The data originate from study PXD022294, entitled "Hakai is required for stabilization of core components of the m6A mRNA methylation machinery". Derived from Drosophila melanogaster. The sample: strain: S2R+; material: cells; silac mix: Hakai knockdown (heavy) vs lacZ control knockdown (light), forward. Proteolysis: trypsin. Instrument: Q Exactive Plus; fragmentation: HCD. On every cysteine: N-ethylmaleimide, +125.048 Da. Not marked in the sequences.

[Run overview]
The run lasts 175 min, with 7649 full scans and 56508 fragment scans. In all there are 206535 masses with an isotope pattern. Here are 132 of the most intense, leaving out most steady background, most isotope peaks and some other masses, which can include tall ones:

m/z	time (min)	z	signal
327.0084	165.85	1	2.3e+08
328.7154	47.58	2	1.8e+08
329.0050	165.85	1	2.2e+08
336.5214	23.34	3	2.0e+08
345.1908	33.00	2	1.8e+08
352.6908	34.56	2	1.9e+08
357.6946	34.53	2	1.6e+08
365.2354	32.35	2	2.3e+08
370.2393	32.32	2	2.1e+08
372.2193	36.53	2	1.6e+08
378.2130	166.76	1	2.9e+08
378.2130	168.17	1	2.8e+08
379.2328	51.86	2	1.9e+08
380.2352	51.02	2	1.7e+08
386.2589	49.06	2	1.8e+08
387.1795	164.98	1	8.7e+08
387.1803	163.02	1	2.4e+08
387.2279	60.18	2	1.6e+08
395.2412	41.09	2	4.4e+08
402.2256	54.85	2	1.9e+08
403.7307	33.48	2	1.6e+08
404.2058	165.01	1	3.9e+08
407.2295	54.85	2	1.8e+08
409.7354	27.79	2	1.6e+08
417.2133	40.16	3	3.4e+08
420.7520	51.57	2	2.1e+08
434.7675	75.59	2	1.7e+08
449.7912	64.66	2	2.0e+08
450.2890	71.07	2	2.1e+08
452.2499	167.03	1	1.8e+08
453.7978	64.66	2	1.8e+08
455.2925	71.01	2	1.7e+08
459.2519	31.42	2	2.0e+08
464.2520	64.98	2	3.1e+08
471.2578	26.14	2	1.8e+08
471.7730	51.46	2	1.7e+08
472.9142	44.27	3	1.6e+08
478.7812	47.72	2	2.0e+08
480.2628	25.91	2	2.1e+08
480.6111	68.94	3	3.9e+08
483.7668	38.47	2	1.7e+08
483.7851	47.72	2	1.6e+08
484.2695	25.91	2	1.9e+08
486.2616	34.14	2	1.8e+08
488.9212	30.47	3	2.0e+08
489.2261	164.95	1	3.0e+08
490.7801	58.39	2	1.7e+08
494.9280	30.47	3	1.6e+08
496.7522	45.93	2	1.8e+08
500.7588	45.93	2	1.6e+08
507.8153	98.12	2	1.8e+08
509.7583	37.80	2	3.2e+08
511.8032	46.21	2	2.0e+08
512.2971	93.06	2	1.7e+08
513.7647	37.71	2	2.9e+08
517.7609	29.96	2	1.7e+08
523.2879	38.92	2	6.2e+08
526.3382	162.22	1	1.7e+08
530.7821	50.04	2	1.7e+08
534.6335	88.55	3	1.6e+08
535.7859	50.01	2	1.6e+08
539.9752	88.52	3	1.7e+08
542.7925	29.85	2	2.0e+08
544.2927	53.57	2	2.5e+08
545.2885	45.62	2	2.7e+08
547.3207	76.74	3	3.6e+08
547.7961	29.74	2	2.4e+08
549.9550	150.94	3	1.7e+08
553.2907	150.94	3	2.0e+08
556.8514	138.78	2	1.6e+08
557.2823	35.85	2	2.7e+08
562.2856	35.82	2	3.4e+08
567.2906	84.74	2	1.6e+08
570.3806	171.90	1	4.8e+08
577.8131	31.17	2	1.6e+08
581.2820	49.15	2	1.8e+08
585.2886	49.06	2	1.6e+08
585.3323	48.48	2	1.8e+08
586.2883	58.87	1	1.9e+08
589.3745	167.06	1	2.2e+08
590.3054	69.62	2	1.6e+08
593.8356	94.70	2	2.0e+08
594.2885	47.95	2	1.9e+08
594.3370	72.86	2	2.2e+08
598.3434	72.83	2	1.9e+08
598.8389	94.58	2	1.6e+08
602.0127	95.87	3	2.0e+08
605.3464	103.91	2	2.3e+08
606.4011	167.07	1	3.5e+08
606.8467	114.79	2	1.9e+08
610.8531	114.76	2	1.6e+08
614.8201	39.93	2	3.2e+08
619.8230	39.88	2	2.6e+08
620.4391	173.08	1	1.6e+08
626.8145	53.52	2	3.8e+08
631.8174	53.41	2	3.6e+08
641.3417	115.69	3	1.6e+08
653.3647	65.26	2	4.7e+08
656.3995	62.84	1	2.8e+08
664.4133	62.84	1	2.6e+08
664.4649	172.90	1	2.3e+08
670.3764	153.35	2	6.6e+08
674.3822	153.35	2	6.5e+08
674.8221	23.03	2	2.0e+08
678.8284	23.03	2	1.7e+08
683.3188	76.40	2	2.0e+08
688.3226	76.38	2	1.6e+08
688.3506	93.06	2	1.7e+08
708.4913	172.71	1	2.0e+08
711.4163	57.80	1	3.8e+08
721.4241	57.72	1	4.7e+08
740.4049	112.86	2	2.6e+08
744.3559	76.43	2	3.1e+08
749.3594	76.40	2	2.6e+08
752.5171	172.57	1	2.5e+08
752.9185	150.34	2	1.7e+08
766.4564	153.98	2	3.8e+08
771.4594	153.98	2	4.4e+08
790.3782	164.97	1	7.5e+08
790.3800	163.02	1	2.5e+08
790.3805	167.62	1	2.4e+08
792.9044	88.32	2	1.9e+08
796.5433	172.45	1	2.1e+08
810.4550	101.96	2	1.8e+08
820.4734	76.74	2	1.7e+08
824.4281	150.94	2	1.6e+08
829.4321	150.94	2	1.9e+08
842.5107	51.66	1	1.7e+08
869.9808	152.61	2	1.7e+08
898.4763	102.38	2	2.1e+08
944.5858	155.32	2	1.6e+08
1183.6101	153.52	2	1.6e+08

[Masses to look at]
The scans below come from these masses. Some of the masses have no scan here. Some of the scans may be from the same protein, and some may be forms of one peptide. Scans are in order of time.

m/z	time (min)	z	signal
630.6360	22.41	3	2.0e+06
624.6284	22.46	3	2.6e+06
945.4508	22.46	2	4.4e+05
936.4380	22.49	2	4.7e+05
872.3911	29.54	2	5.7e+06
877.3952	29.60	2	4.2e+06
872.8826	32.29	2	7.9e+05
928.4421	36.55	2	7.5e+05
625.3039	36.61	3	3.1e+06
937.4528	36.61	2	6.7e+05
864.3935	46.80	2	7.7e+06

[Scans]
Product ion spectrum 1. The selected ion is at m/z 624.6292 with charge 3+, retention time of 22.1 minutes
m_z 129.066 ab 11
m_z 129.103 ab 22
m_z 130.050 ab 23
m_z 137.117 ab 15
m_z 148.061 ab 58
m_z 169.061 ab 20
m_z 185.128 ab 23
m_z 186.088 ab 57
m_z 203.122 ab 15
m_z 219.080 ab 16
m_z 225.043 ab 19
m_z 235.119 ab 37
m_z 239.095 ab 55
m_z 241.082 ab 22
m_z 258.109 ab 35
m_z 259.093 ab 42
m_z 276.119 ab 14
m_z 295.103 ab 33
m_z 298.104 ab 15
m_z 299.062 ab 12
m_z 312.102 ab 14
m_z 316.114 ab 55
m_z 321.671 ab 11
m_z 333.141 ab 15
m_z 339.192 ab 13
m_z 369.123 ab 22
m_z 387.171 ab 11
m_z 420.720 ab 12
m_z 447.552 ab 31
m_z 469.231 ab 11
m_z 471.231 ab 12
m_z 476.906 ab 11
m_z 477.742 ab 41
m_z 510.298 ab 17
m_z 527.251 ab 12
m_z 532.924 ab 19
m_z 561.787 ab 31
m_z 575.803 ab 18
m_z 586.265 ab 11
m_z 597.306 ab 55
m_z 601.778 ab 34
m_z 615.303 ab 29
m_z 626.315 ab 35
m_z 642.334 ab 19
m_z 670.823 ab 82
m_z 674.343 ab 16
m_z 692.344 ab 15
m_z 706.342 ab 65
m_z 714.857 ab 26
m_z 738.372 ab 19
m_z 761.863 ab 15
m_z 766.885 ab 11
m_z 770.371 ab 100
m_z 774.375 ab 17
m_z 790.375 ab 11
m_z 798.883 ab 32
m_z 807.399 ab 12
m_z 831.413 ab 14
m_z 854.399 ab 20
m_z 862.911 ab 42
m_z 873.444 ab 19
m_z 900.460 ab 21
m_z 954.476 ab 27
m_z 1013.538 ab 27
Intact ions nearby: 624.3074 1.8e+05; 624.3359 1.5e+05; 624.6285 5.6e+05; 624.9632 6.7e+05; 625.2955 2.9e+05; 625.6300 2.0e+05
Explained peaks:
* 148.061 = y1 +E
* 276.119 = y2 +Q
* 333.141 = y3 +G
* 642.334 = b6
* 321.671 = b6++
* 420.720 = b8++ +PT
* 954.476 = b9 +N
* 477.742 = b9++
* 561.787 = b11++ +PA
* 597.306 = b12++ +A
* 670.823 = b13++ +M(ox)
* 706.342 = b14++ +A
* 770.371 = b15++ +Q
* 798.883 = b16++ +G
* 862.911 = b17++ +Q
* 130.050 = y1-H2O
* 258.109 = y2-H2O
* 259.093 = y2-NH3
* 316.114 = y3-NH3
* 469.231 = b9-NH3++
* 761.863 = b15-NH3++
* 790.375 = b16-NH3++
* 854.399 = b17-NH3++
* 186.088 = int(QG)
* 219.080 = int(AM(ox))
* 387.171 = int(PAAM(ox))
* 586.265 = int(PAAM(ox)AQ)
Best candidate: KRGGNEPTNPAAM(ox)AQGQE [99%]

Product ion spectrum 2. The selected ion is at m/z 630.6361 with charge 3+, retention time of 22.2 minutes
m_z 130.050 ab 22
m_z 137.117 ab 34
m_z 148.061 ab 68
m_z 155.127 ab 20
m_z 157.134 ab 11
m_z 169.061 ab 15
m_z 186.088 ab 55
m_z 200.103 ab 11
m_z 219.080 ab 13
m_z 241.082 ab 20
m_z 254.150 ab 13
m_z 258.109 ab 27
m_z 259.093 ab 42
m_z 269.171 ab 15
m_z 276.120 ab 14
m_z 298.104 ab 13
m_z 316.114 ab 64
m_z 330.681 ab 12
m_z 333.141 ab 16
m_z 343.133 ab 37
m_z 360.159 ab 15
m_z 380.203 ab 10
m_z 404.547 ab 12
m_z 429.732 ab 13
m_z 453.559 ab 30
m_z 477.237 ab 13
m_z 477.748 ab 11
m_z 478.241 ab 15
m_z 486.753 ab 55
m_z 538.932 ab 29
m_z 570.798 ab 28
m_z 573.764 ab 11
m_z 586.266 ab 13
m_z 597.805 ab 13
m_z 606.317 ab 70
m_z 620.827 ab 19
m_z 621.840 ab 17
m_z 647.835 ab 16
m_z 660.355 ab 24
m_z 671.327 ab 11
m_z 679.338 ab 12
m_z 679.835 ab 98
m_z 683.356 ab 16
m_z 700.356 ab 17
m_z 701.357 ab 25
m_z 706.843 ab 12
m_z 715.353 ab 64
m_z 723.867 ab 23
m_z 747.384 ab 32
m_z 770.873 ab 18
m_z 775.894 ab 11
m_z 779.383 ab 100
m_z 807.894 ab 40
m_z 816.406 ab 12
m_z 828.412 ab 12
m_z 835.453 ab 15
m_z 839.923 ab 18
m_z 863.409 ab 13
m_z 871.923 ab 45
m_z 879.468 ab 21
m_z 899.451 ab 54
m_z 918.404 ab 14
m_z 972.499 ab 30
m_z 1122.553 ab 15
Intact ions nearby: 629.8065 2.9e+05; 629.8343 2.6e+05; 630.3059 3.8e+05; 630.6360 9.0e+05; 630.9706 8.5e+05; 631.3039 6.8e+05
Against scan 1, the neutral mass is about 18.02 Da heavier. Recurring here: scan 1's y1, y2 and y3. Shifted by that mass, divided by the ion's charge: scan 1's b6 to 660.355, b6++ to 330.681, b8++ to 429.732, b9 to 972.499, b9++ to 486.753.
Explained peaks:
* 148.061 = y1 +E
* 276.120 = y2 +Q
* 333.141 = y3 +G
* 918.404 = y9
* 660.355 = b6
* 330.681 = b6++
* 429.732 = b8++ +PT
* 972.499 = b9 +N
* 486.753 = b9++
* 570.798 = b11++ +PA
* 606.317 = b12++ +A
* 679.835 = b13++ +M(ox)
* 715.353 = b14++ +A
* 779.383 = b15++ +Q
* 807.894 = b16++ +G
* 871.923 = b17++ +Q
* 130.050 = y1-H2O
* 258.109 = y2-H2O
* 259.093 = y2-NH3
* 316.114 = y3-NH3
* 477.748 = b9-H2O++
* 478.241 = b9-NH3++
* 597.805 = b12-NH3++
* 671.327 = b13-NH3++
* 706.843 = b14-NH3++
* 770.873 = b15-NH3++
* 863.409 = b17-NH3++
* 186.088 = int(QG)
* 200.103 = int(AQ)
* 219.080 = int(AM(ox))
* 586.266 = int(PAAM(ox)AQ)
Best candidate: K(+8)R(+10)GGNEPTNPAAM(ox)AQGQE [99%]

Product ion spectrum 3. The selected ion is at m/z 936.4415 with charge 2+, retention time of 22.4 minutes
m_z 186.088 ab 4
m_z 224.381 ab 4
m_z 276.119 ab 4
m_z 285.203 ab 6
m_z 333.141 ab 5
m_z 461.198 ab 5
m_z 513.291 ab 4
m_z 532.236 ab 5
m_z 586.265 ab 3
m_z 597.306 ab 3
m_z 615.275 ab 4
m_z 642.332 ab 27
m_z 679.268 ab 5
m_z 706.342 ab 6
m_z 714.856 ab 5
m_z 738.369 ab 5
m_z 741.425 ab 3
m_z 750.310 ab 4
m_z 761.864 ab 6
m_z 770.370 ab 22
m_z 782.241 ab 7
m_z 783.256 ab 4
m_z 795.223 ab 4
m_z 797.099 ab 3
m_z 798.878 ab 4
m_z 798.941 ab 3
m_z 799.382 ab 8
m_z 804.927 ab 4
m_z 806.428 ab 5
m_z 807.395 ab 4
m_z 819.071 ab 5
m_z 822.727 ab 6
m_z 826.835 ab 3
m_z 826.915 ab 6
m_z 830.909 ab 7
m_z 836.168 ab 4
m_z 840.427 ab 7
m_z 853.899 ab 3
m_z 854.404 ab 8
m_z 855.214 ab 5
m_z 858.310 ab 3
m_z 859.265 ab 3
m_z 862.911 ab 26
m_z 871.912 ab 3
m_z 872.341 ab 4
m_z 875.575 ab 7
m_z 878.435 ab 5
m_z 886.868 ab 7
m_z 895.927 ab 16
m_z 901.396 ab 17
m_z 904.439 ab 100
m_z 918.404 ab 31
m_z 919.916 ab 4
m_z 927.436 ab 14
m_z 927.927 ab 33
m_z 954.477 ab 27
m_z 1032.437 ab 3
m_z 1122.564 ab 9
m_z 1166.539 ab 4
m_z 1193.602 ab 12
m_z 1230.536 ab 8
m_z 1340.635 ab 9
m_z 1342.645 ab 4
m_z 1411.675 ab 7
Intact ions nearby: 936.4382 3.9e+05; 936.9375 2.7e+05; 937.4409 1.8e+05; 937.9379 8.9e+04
The same neutral mass as scan 1, at another charge and at about the same time. The peaks in common include that scan's b9, b12++, b14++, b15++, b16++, b17++, y2 and y3.
Explained peaks:
* 276.119 = y2 +QE
* 333.141 = y3 +G
* 461.198 = y4 +Q
* 532.236 = y5 +A
* 679.268 = y6 +M(ox)
* 750.310 = y7 +A
* 918.404 = y9 +PA
* 1032.437 = y10 +N
* 1230.536 = y12 +PT
* 285.203 = b2 +KR
* 513.291 = b5 +GGN
* 642.332 = b6 +E
* 840.427 = b8 +PT
* 954.477 = b9 +N
* 1122.564 = b11 +PA
* 1193.602 = b12 +A
* 597.306 = b12++
* 1340.635 = b13 +M(ox)
* 1411.675 = b14 +A
* 706.342 = b14++
* 770.370 = b15++ +Q
* 798.878 = b16++ +G
* 862.911 = b17++ +Q
* 615.275 = y6-CH4SO
* 1166.539 = y12-CH4SO
* 761.864 = b15-NH3++
* 853.899 = b17-H2O++
* 854.404 = b17-NH3++
* 904.439 = precursor-CH4SO++
* 927.436 = precursor-H2O++
* 927.927 = precursor-NH3++
* 186.088 = int(QG)
* 586.265 = int(PAAM(ox)AQ)
* 799.382 = b16++ 13C
Best candidate: KRGGNEPTNPAAM(ox)AQGQE [99%]

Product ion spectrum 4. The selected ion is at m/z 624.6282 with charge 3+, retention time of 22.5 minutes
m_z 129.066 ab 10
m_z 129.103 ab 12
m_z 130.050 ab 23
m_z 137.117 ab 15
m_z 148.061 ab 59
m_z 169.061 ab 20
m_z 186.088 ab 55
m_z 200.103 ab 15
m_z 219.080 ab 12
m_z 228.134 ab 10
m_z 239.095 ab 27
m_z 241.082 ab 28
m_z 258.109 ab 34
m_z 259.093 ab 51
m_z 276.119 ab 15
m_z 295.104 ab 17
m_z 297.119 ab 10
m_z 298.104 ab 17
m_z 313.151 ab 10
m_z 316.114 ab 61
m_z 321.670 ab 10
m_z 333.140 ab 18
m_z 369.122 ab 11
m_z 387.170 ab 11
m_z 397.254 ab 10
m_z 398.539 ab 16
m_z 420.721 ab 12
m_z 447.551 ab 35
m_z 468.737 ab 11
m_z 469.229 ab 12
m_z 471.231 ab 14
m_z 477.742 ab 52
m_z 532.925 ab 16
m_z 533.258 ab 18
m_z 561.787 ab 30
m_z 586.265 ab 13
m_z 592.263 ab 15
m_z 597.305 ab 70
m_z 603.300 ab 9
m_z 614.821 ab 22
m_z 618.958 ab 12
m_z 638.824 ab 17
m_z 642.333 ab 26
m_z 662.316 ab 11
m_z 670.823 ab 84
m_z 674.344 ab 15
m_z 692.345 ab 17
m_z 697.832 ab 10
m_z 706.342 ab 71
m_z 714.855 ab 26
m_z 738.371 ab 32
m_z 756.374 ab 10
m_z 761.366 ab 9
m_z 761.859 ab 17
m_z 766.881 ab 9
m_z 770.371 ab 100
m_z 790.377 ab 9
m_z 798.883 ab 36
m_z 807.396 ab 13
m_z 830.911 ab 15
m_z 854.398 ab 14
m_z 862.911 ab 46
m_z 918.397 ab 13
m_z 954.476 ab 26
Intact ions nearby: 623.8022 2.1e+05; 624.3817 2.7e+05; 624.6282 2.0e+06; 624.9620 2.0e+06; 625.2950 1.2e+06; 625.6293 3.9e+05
Same precursor as scan 1 and at about the same time. Shared peaks include that scan's b13++, b14++, b15++, b16++, b17++, y1, y2 and y3.
Explained peaks:
* 148.061 = y1 +E
* 276.119 = y2 +Q
* 333.140 = y3 +G
* 918.397 = y9
* 642.333 = b6
* 321.670 = b6++
* 420.721 = b8++ +PT
* 954.476 = b9 +N
* 477.742 = b9++
* 561.787 = b11++ +PA
* 597.305 = b12++ +A
* 670.823 = b13++ +M(ox)
* 706.342 = b14++ +A
* 770.371 = b15++ +Q
* 798.883 = b16++ +G
* 862.911 = b17++ +Q
* 130.050 = y1-H2O
* 258.109 = y2-H2O
* 259.093 = y2-NH3
* 316.114 = y3-NH3
* 468.737 = b9-H2O++
* 469.229 = b9-NH3++
* 662.316 = b13-NH3++
* 697.832 = b14-NH3++
* 761.366 = b15-H2O++
* 761.859 = b15-NH3++
* 854.398 = b17-NH3++
* 618.958 = precursor-NH3+++
* 186.088 = int(QG)
* 200.103 = int(AQ)
* 219.080 = int(AM(ox))
* 313.151 = int(PTN)
* 387.170 = int(PAAM(ox))
* 586.265 = int(PAAM(ox)AQ)
Best candidate: KRGGNEPTNPAAM(ox)AQGQE [99%]

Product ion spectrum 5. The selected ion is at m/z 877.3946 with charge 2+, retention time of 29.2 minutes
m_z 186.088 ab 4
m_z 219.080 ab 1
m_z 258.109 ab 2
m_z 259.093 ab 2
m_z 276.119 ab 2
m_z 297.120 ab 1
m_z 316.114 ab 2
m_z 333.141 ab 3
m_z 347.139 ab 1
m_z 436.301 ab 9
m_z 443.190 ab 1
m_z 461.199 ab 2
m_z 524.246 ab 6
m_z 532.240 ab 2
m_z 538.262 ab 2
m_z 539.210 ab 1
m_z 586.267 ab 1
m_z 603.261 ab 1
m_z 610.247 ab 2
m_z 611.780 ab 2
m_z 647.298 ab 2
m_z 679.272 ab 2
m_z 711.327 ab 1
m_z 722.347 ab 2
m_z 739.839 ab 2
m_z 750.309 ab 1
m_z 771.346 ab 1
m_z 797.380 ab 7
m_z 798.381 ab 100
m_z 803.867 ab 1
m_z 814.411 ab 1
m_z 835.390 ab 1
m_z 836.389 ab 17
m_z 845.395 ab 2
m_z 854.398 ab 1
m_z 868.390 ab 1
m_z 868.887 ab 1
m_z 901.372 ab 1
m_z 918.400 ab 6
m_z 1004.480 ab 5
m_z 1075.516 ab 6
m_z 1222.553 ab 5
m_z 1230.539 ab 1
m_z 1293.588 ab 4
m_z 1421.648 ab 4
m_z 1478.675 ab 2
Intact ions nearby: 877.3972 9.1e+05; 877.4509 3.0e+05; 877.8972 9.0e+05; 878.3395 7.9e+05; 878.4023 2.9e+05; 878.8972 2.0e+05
Compared with scan 4, this peptide measures about 118.09 Da lighter. The peaks in common include scan 4's y2, y3 and y9. Moved by the same mass, divided by the ion's charge: scan 4's b6 to 524.246 (b5 here), b9 to 836.389 (b8 here), b12++ to 538.262 (b11++ here), b13++ to 611.780 (b12++ here), b14++ to 647.298 (b13++ here).
Explained peaks:
* 276.119 = y2 +QE
* 333.141 = y3 +G
* 461.199 = y4 +Q
* 532.240 = y5 +A
* 679.272 = y6 +M(ox)
* 750.309 = y7 +A
* 918.400 = y9 +PA
* 1230.539 = y12 +PTN
* 524.246 = b5
* 722.347 = b7 +PT
* 836.389 = b8 +N
* 1004.480 = b10 +PA
* 1075.516 = b11 +A
* 538.262 = b11++
* 1222.553 = b12 +M(ox)
* 611.780 = b12++
* 1293.588 = b13 +A
* 647.298 = b13++
* 1421.648 = b14 +Q
* 711.327 = b14++
* 1478.675 = b15 +G
* 739.839 = b15++
* 803.867 = b16++ +Q
* 258.109 = y2-H2O
* 259.093 = y2-NH3
* 316.114 = y3-NH3
* 443.190 = y4-H2O
* 854.398 = y9-CH4SO
* 901.372 = y9-NH3
* 603.261 = b12-NH3++
* 845.395 = precursor-CH4SO++
* 868.390 = precursor-H2O++
* 868.887 = precursor-NH3++
* 186.088 = int(QG)
* 219.080 = int(AM(ox))
* 347.139 = int(M(ox)AQ)
* 586.267 = int(PAAM(ox)AQ)
Best candidate: R(+10)GGNEPTNPAAM(ox)AQGQE [99%]

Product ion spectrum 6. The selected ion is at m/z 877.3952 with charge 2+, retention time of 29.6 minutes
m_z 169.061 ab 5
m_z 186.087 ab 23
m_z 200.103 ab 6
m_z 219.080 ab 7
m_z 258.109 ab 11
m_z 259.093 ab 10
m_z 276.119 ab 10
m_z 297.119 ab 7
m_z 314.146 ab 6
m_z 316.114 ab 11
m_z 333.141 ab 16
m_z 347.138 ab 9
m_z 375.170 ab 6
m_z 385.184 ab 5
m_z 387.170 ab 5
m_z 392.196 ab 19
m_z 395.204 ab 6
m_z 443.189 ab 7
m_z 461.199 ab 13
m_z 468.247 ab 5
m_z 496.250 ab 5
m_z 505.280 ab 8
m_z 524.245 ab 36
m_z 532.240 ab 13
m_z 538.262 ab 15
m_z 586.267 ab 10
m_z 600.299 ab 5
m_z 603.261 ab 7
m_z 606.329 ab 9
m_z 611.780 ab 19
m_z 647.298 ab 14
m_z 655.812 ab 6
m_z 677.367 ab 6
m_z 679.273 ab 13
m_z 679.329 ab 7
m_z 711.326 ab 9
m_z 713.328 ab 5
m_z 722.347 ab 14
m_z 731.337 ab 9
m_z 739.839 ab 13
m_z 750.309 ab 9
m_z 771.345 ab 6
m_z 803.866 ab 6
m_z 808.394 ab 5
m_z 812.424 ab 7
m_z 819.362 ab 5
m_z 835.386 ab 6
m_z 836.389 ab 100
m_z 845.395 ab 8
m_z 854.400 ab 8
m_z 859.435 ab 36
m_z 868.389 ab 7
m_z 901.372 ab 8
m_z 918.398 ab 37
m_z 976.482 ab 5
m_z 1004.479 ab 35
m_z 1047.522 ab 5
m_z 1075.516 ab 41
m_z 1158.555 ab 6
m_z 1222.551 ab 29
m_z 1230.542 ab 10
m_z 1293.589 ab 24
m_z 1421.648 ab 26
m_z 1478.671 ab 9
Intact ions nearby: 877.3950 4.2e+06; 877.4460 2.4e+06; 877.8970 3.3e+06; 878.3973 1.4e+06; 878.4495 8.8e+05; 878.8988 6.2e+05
The same precursor as scan 5 and at about the same time. Recurring here: that scan's y2, y3, y4, y5, y6, y7, y9 and y12.
Explained peaks:
* 276.119 = y2 +QE
* 333.141 = y3 +G
* 461.199 = y4 +Q
* 532.240 = y5 +A
* 679.273 = y6 +M(ox)
* 750.309 = y7 +A
* 918.398 = y9 +PA
* 1230.542 = y12 +PTN
* 395.204 = b4
* 524.245 = b5 +E
* 722.347 = b7 +PT
* 836.389 = b8 +N
* 1004.479 = b10 +PA
* 1075.516 = b11 +A
* 538.262 = b11++
* 1222.551 = b12 +M(ox)
* 611.780 = b12++
* 1293.589 = b13 +A
* 647.298 = b13++
* 1421.648 = b14 +Q
* 711.326 = b14++
* 1478.671 = b15 +G
* 739.839 = b15++
* 803.866 = b16++ +Q
* 258.109 = y2-H2O
* 259.093 = y2-NH3
* 316.114 = y3-NH3
* 443.189 = y4-H2O
* 854.400 = y9-CH4SO
* 901.372 = y9-NH3
* 819.362 = b8-NH3
* 1158.555 = b12-CH4SO
* 603.261 = b12-NH3++
* 496.250 = a5
* 808.394 = a8
* 976.482 = a10
* 1047.522 = a11
* 845.395 = precursor-CH4SO++
* 868.389 = precursor-H2O++
* 186.087 = int(QG)
* 200.103 = int(AQ)
* 219.080 = int(AM(ox))
* 314.146 = int(QGQ)
* 347.138 = int(M(ox)AQ)
* 385.184 = int(AQGQ)
* 387.170 = int(PAAM(ox))
* 586.267 = int(PAAM(ox)AQ)
Best candidate: R(+10)GGNEPTNPAAM(ox)AQGQE [99%]

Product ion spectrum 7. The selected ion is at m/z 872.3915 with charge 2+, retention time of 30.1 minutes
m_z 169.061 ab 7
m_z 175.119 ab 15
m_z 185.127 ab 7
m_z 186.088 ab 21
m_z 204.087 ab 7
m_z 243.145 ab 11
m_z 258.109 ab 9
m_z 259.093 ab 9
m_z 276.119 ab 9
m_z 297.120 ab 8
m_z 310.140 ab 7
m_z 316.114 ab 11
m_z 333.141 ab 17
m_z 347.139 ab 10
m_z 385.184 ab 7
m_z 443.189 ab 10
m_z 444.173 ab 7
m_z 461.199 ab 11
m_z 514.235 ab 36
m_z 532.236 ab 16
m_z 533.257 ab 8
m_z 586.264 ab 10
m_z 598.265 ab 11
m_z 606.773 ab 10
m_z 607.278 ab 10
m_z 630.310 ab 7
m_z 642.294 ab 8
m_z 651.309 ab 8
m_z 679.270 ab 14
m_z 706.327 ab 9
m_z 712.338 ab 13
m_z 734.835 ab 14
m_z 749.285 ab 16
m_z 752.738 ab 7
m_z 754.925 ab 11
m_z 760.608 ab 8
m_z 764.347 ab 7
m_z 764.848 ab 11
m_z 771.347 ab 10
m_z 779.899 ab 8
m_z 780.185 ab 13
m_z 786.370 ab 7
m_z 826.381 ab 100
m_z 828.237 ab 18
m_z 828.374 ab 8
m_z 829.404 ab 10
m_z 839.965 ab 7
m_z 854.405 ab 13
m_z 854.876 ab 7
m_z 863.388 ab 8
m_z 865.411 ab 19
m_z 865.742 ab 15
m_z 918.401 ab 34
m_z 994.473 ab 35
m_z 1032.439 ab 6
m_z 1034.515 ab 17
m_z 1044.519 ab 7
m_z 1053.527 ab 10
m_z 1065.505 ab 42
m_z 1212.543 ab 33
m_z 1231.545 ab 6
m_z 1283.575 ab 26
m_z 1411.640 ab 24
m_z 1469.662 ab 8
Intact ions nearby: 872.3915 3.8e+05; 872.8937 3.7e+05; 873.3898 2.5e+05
Against scan 5, this peptide measures about 10.01 Da lighter. Shared peaks include scan 5's y2, y3, y4, y5, y6 and y9. Shifted by that mass: that scan's b5 to 514.235, b7 to 712.338, b8 to 826.381, b10 to 994.473, b11 to 1065.505.
Explained peaks:
* 276.119 = y2 +QE
* 333.141 = y3 +G
* 461.199 = y4 +Q
* 532.236 = y5 +A
* 679.270 = y6 +M(ox)
* 918.401 = y9 +PAA
* 1032.439 = y10 +N
* 514.235 = b5
* 712.338 = b7 +PT
* 826.381 = b8 +N
* 994.473 = b10 +PA
* 1065.505 = b11 +A
* 533.257 = b11++
* 1212.543 = b12 +M(ox)
* 606.773 = b12++
* 1283.575 = b13 +A
* 642.294 = b13++
* 1411.640 = b14 +Q
* 706.327 = b14++
* 734.835 = b15++ +G
* 258.109 = y2-H2O
* 259.093 = y2-NH3
* 316.114 = y3-NH3
* 443.189 = y4-H2O
* 444.173 = y4-NH3
* 854.405 = y9-CH4SO
* 598.265 = b12-NH3++
* 863.388 = precursor-H2O++
* 186.088 = int(QG)
* 347.139 = int(M(ox)AQ)
* 385.184 = int(AQGQ)
* 586.264 = int(PAAM(ox)AQ)
* 607.278 = b12++ 13C
Best candidate: RGGNEPTNPAAM(ox)AQGQE [99%]

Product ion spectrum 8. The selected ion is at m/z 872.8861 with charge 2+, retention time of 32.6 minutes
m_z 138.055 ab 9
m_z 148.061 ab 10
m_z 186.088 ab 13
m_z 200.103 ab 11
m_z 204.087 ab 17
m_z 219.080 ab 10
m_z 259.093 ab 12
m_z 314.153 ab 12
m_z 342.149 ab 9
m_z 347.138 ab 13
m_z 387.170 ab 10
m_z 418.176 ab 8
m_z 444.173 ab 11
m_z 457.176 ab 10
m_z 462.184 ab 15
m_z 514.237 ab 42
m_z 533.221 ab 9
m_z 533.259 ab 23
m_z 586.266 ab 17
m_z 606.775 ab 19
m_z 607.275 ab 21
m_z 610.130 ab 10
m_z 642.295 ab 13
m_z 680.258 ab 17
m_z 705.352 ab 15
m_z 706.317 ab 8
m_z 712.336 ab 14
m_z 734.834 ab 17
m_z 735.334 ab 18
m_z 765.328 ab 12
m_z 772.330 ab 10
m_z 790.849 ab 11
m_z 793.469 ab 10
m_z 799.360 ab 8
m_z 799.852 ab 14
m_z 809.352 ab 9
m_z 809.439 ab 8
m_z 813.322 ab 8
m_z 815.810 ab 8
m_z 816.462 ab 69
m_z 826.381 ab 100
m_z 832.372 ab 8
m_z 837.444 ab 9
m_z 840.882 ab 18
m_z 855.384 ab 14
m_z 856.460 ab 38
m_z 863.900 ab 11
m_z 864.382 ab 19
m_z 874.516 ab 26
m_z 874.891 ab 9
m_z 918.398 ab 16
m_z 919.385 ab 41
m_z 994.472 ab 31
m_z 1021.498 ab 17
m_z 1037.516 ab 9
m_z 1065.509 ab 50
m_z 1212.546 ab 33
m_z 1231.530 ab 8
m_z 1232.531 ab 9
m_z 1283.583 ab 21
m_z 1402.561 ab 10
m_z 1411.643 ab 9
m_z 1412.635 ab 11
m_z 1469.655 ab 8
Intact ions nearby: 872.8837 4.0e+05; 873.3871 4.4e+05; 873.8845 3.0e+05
Compared with scan 7, this peptide measures about 0.99 Da heavier. Recurring here: scan 7's b11++, b12, b12++, b13, b13++, b14, b14++ and b15++. Moved by the same mass: that scan's y4 to 462.184, y5 to 533.221, y6 to 680.258, y9 to 919.385.
Explained peaks:
* 148.061 = y1 +E
* 462.184 = y4 +QGQ(deam)
* 533.221 = y5 +A
* 680.258 = y6 +M(ox)
* 919.385 = y9 +PAA
* 1231.530 = y12 +PTN
* 514.237 = b5
* 712.336 = b7 +PT
* 826.381 = b8 +N
* 994.472 = b10 +PA
* 1065.509 = b11 +A
* 533.259 = b11++
* 1212.546 = b12 +M(ox)
* 606.775 = b12++
* 1283.583 = b13 +A
* 642.295 = b13++
* 1411.643 = b14 +Q
* 706.317 = b14++
* 734.834 = b15++ +G
* 799.360 = b16++ +Q(deam)
* 259.093 = y2-H2O
* 444.173 = y4-H2O
* 855.384 = y9-CH4SO
* 809.352 = b8-NH3
* 790.849 = b16-NH3++
* 1037.516 = a11
* 840.882 = precursor-CH4SO++
* 186.088 = int(QG)
* 200.103 = int(AQ)
* 219.080 = int(AM(ox))
* 347.138 = int(M(ox)AQ)
* 387.170 = int(PAAM(ox))
* 418.176 = int(AM(ox)AQ)
* 586.266 = int(PAAM(ox)AQ)
* 607.275 = b12++ 13C
* 735.334 = b15++ 13C
* 1232.531 = y12 13C
* 1412.635 = b14 13C
Best candidate: RGGNEPTNPAAM(ox)AQGQ(deam)E [90%] / RGGNEPTNPAAM(ox)AQ(deam)GQE [10%]

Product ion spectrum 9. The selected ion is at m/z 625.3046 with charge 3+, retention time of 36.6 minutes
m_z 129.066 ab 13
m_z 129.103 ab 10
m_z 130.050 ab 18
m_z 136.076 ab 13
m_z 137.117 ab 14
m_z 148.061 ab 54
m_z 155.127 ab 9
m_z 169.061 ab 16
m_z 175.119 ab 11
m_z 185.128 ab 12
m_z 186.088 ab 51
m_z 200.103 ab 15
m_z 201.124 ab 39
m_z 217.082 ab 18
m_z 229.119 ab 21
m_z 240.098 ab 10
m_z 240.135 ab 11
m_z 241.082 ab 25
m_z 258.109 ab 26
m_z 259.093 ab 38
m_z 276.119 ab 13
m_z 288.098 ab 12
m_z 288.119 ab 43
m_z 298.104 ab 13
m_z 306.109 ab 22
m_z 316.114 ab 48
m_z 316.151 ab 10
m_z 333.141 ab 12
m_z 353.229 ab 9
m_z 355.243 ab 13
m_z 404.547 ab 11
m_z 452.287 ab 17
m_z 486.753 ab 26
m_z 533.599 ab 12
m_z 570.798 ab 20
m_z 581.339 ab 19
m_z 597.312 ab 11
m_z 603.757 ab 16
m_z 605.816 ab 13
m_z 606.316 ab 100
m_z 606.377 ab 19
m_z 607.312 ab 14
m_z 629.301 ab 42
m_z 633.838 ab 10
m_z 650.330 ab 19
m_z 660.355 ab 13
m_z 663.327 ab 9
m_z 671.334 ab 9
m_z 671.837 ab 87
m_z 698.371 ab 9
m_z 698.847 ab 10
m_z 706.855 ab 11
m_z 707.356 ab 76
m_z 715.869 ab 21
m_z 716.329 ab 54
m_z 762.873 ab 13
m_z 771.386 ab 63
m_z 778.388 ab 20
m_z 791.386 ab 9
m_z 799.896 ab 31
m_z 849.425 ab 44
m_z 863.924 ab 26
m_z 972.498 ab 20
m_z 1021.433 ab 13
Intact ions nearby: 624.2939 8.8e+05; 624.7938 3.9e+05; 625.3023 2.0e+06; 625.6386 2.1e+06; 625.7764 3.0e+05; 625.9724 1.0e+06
Against scan 2, this peptide measures about 15.99 Da lighter. The peaks in common include scan 2's b6, b9, b9++, b11++, b12++, y1, y2 and y3. Shifted by that mass, divided by the ion's charge: that scan's b13++ to 671.837, b14++ to 707.356, b15++ to 771.386, b16++ to 799.896, b17++ to 863.924.
Explained peaks:
* 148.061 = y1 +E
* 276.119 = y2 +Q
* 333.141 = y3 +G
* 660.355 = b6
* 972.498 = b9 +PTN
* 486.753 = b9++
* 570.798 = b11++ +PA
* 606.316 = b12++ +A
* 671.837 = b13++ +M
* 707.356 = b14++ +A
* 771.386 = b15++ +Q
* 799.896 = b16++ +G
* 863.924 = b17++ +Q
* 130.050 = y1-H2O
* 258.109 = y2-H2O
* 259.093 = y2-NH3
* 316.114 = y3-NH3
* 597.312 = b12-H2O++
* 663.327 = b13-NH3++
* 698.847 = b14-NH3++
* 762.873 = b15-NH3++
* 791.386 = b16-NH3++
* 186.088 = int(QG)
* 200.103 = int(AQ)
* 240.135 = int(PAA)
Best candidate: K(+8)R(+10)GGNEPTNPAAMAQGQE [99%]

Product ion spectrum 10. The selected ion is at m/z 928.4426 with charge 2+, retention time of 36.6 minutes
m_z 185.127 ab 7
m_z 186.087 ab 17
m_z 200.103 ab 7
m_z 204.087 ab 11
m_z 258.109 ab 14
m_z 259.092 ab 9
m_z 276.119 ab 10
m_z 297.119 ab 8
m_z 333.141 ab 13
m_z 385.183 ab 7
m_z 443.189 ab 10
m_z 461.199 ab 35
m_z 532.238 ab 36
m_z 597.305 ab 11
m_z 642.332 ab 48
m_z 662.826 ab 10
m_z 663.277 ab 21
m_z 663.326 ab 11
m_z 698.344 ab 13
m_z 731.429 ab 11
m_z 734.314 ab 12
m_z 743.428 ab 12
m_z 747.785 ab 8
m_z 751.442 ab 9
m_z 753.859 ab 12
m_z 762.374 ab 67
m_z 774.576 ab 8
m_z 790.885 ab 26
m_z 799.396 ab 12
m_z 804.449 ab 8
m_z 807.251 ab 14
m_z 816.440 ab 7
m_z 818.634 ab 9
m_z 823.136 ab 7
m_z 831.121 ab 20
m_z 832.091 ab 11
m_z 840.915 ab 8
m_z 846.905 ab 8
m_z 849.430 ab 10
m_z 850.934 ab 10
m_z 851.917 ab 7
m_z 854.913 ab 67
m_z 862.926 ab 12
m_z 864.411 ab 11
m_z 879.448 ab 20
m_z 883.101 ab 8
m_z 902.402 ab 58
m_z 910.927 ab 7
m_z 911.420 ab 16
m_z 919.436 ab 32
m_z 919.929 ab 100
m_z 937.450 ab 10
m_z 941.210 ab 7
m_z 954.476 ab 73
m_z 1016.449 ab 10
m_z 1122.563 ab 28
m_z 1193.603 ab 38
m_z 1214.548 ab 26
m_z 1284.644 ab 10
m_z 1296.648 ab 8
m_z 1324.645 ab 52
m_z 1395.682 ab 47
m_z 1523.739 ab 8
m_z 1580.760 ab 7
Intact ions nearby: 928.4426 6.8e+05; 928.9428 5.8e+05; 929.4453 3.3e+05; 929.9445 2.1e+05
Compared with scan 4, the neutral mass is about 15.99 Da lighter. The peaks in common include scan 4's b6, b9, b12++, y2 and y3. Shifted by that mass, divided by the ion's charge: scan 4's b13++ to 662.826, b14++ to 698.344, b15++ to 762.374, b16++ to 790.885, b17++ to 854.913.
Explained peaks:
* 276.119 = y2 +QE
* 333.141 = y3 +G
* 461.199 = y4 +Q
* 532.238 = y5 +A
* 663.277 = y6 +M
* 734.314 = y7 +A
* 902.402 = y9 +PA
* 1016.449 = y10 +N
* 1214.548 = y12 +PT
* 642.332 = b6
* 954.476 = b9 +PTN
* 1122.563 = b11 +PA
* 1193.603 = b12 +A
* 597.305 = b12++
* 1324.645 = b13 +M
* 662.826 = b13++
* 1395.682 = b14 +A
* 698.344 = b14++
* 1523.739 = b15 +Q
* 762.374 = b15++
* 1580.760 = b16 +G
* 790.885 = b16++
* 854.913 = b17++ +Q
* 258.109 = y2-H2O
* 259.092 = y2-NH3
* 443.189 = y4-H2O
* 937.450 = b9-NH3
* 753.859 = b15-NH3++
* 1296.648 = a13
* 919.436 = precursor-H2O++
* 919.929 = precursor-NH3++
* 186.087 = int(QG)
* 200.103 = int(AQ)
* 385.183 = int(AQGQ)
* 663.326 = b13++ 13C
Best candidate: KRGGNEPTNPAAMAQGQE [99%]

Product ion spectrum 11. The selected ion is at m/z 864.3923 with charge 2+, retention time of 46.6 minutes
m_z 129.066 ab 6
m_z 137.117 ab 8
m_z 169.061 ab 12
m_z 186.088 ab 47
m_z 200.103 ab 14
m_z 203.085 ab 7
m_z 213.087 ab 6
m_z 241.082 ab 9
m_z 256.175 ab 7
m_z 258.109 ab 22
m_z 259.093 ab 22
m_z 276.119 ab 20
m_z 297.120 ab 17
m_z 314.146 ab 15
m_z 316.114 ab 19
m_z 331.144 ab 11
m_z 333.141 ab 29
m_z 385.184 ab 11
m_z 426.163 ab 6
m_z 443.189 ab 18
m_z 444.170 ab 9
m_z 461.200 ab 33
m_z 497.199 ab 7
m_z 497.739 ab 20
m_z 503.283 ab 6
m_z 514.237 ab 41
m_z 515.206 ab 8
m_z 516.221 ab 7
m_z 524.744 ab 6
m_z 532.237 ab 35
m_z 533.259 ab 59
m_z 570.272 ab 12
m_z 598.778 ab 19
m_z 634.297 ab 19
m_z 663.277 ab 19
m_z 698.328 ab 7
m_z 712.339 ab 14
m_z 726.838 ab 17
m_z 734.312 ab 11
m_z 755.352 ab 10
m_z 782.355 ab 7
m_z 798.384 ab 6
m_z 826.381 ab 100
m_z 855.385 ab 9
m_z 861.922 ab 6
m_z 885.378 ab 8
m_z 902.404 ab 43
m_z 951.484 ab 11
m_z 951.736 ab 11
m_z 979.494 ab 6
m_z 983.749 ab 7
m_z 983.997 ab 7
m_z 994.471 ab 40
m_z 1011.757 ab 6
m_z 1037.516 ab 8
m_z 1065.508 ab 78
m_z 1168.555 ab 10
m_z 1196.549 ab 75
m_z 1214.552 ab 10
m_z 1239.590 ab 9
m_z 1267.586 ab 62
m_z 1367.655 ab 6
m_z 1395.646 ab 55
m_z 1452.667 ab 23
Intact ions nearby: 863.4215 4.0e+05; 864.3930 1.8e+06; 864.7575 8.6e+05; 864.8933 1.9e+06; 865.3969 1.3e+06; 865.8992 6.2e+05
Compared with scan 7, the neutral mass is about 16.00 Da lighter. Recurring here: that scan's b8, b10, b11, b11++, y2, y3, y4 and y5. Shifted by that mass, divided by the ion's charge: that scan's b12 to 1196.549, b12++ to 598.778, b13 to 1267.586, b13++ to 634.297, b14 to 1395.646.
Explained peaks:
* 276.119 = y2 +QE
* 333.141 = y3 +G
* 461.200 = y4 +Q
* 532.237 = y5 +A
* 663.277 = y6 +M
* 734.312 = y7 +A
* 902.404 = y9 +PA
* 1214.552 = y12 +PTN
* 514.237 = b5
* 712.339 = b7 +PT
* 826.381 = b8 +N
* 994.471 = b10 +PA
* 497.739 = b10++
* 1065.508 = b11 +A
* 533.259 = b11++
* 1196.549 = b12 +M
* 598.778 = b12++
* 1267.586 = b13 +A
* 634.297 = b13++
* 1395.646 = b14 +Q
* 698.328 = b14++
* 1452.667 = b15 +G
* 726.838 = b15++
* 258.109 = y2-H2O
* 259.093 = y2-NH3
* 316.114 = y3-NH3
* 443.189 = y4-H2O
* 444.170 = y4-NH3
* 515.206 = y5-NH3
* 885.378 = y9-NH3
* 524.744 = b11-NH3++
* 782.355 = b16-NH3++
* 798.384 = a8
* 1037.516 = a11
* 1168.555 = a12
* 1239.590 = a13
* 1367.655 = a14
* 855.385 = precursor-H2O++
* 186.088 = int(QG)
* 200.103 = int(AQ)
* 203.085 = int(AM)
* 314.146 = int(QGQ)
* 331.144 = int(MAQ)
* 385.184 = int(AQGQ)
* 570.272 = int(PAAMAQ)
Best candidate: RGGNEPTNPAAMAQGQE [99%]

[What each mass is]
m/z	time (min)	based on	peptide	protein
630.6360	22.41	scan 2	K(+8)R(+10)GGNEPTNPAAM(ox)AQGQE	CCT3
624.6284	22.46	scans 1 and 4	KRGGNEPTNPAAM(ox)AQGQE	CCT3
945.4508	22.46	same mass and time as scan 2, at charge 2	K(+8)R(+10)GGNEPTNPAAM(ox)AQGQE	CCT3
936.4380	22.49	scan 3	KRGGNEPTNPAAM(ox)AQGQE	CCT3
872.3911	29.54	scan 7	RGGNEPTNPAAM(ox)AQGQE	CCT3
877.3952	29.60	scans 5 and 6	R(+10)GGNEPTNPAAM(ox)AQGQE	CCT3
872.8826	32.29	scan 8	RGGNEPTNPAAM(ox)AQGQ(deam)E (site uncertain)	CCT3
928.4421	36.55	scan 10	KRGGNEPTNPAAMAQGQE	CCT3
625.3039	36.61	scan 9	K(+8)R(+10)GGNEPTNPAAMAQGQE	CCT3
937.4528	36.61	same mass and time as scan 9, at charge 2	K(+8)R(+10)GGNEPTNPAAMAQGQE	CCT3
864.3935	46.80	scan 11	RGGNEPTNPAAMAQGQE	CCT3

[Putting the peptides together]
- Scans 1, 2, 3, 4, 5, 6, 7, 8, 9, 10 and 11: 2 peptides of T-complex protein 1 subunit gamma (CCT3, P48605). These scans cover residues 527-544 of its 544 residues.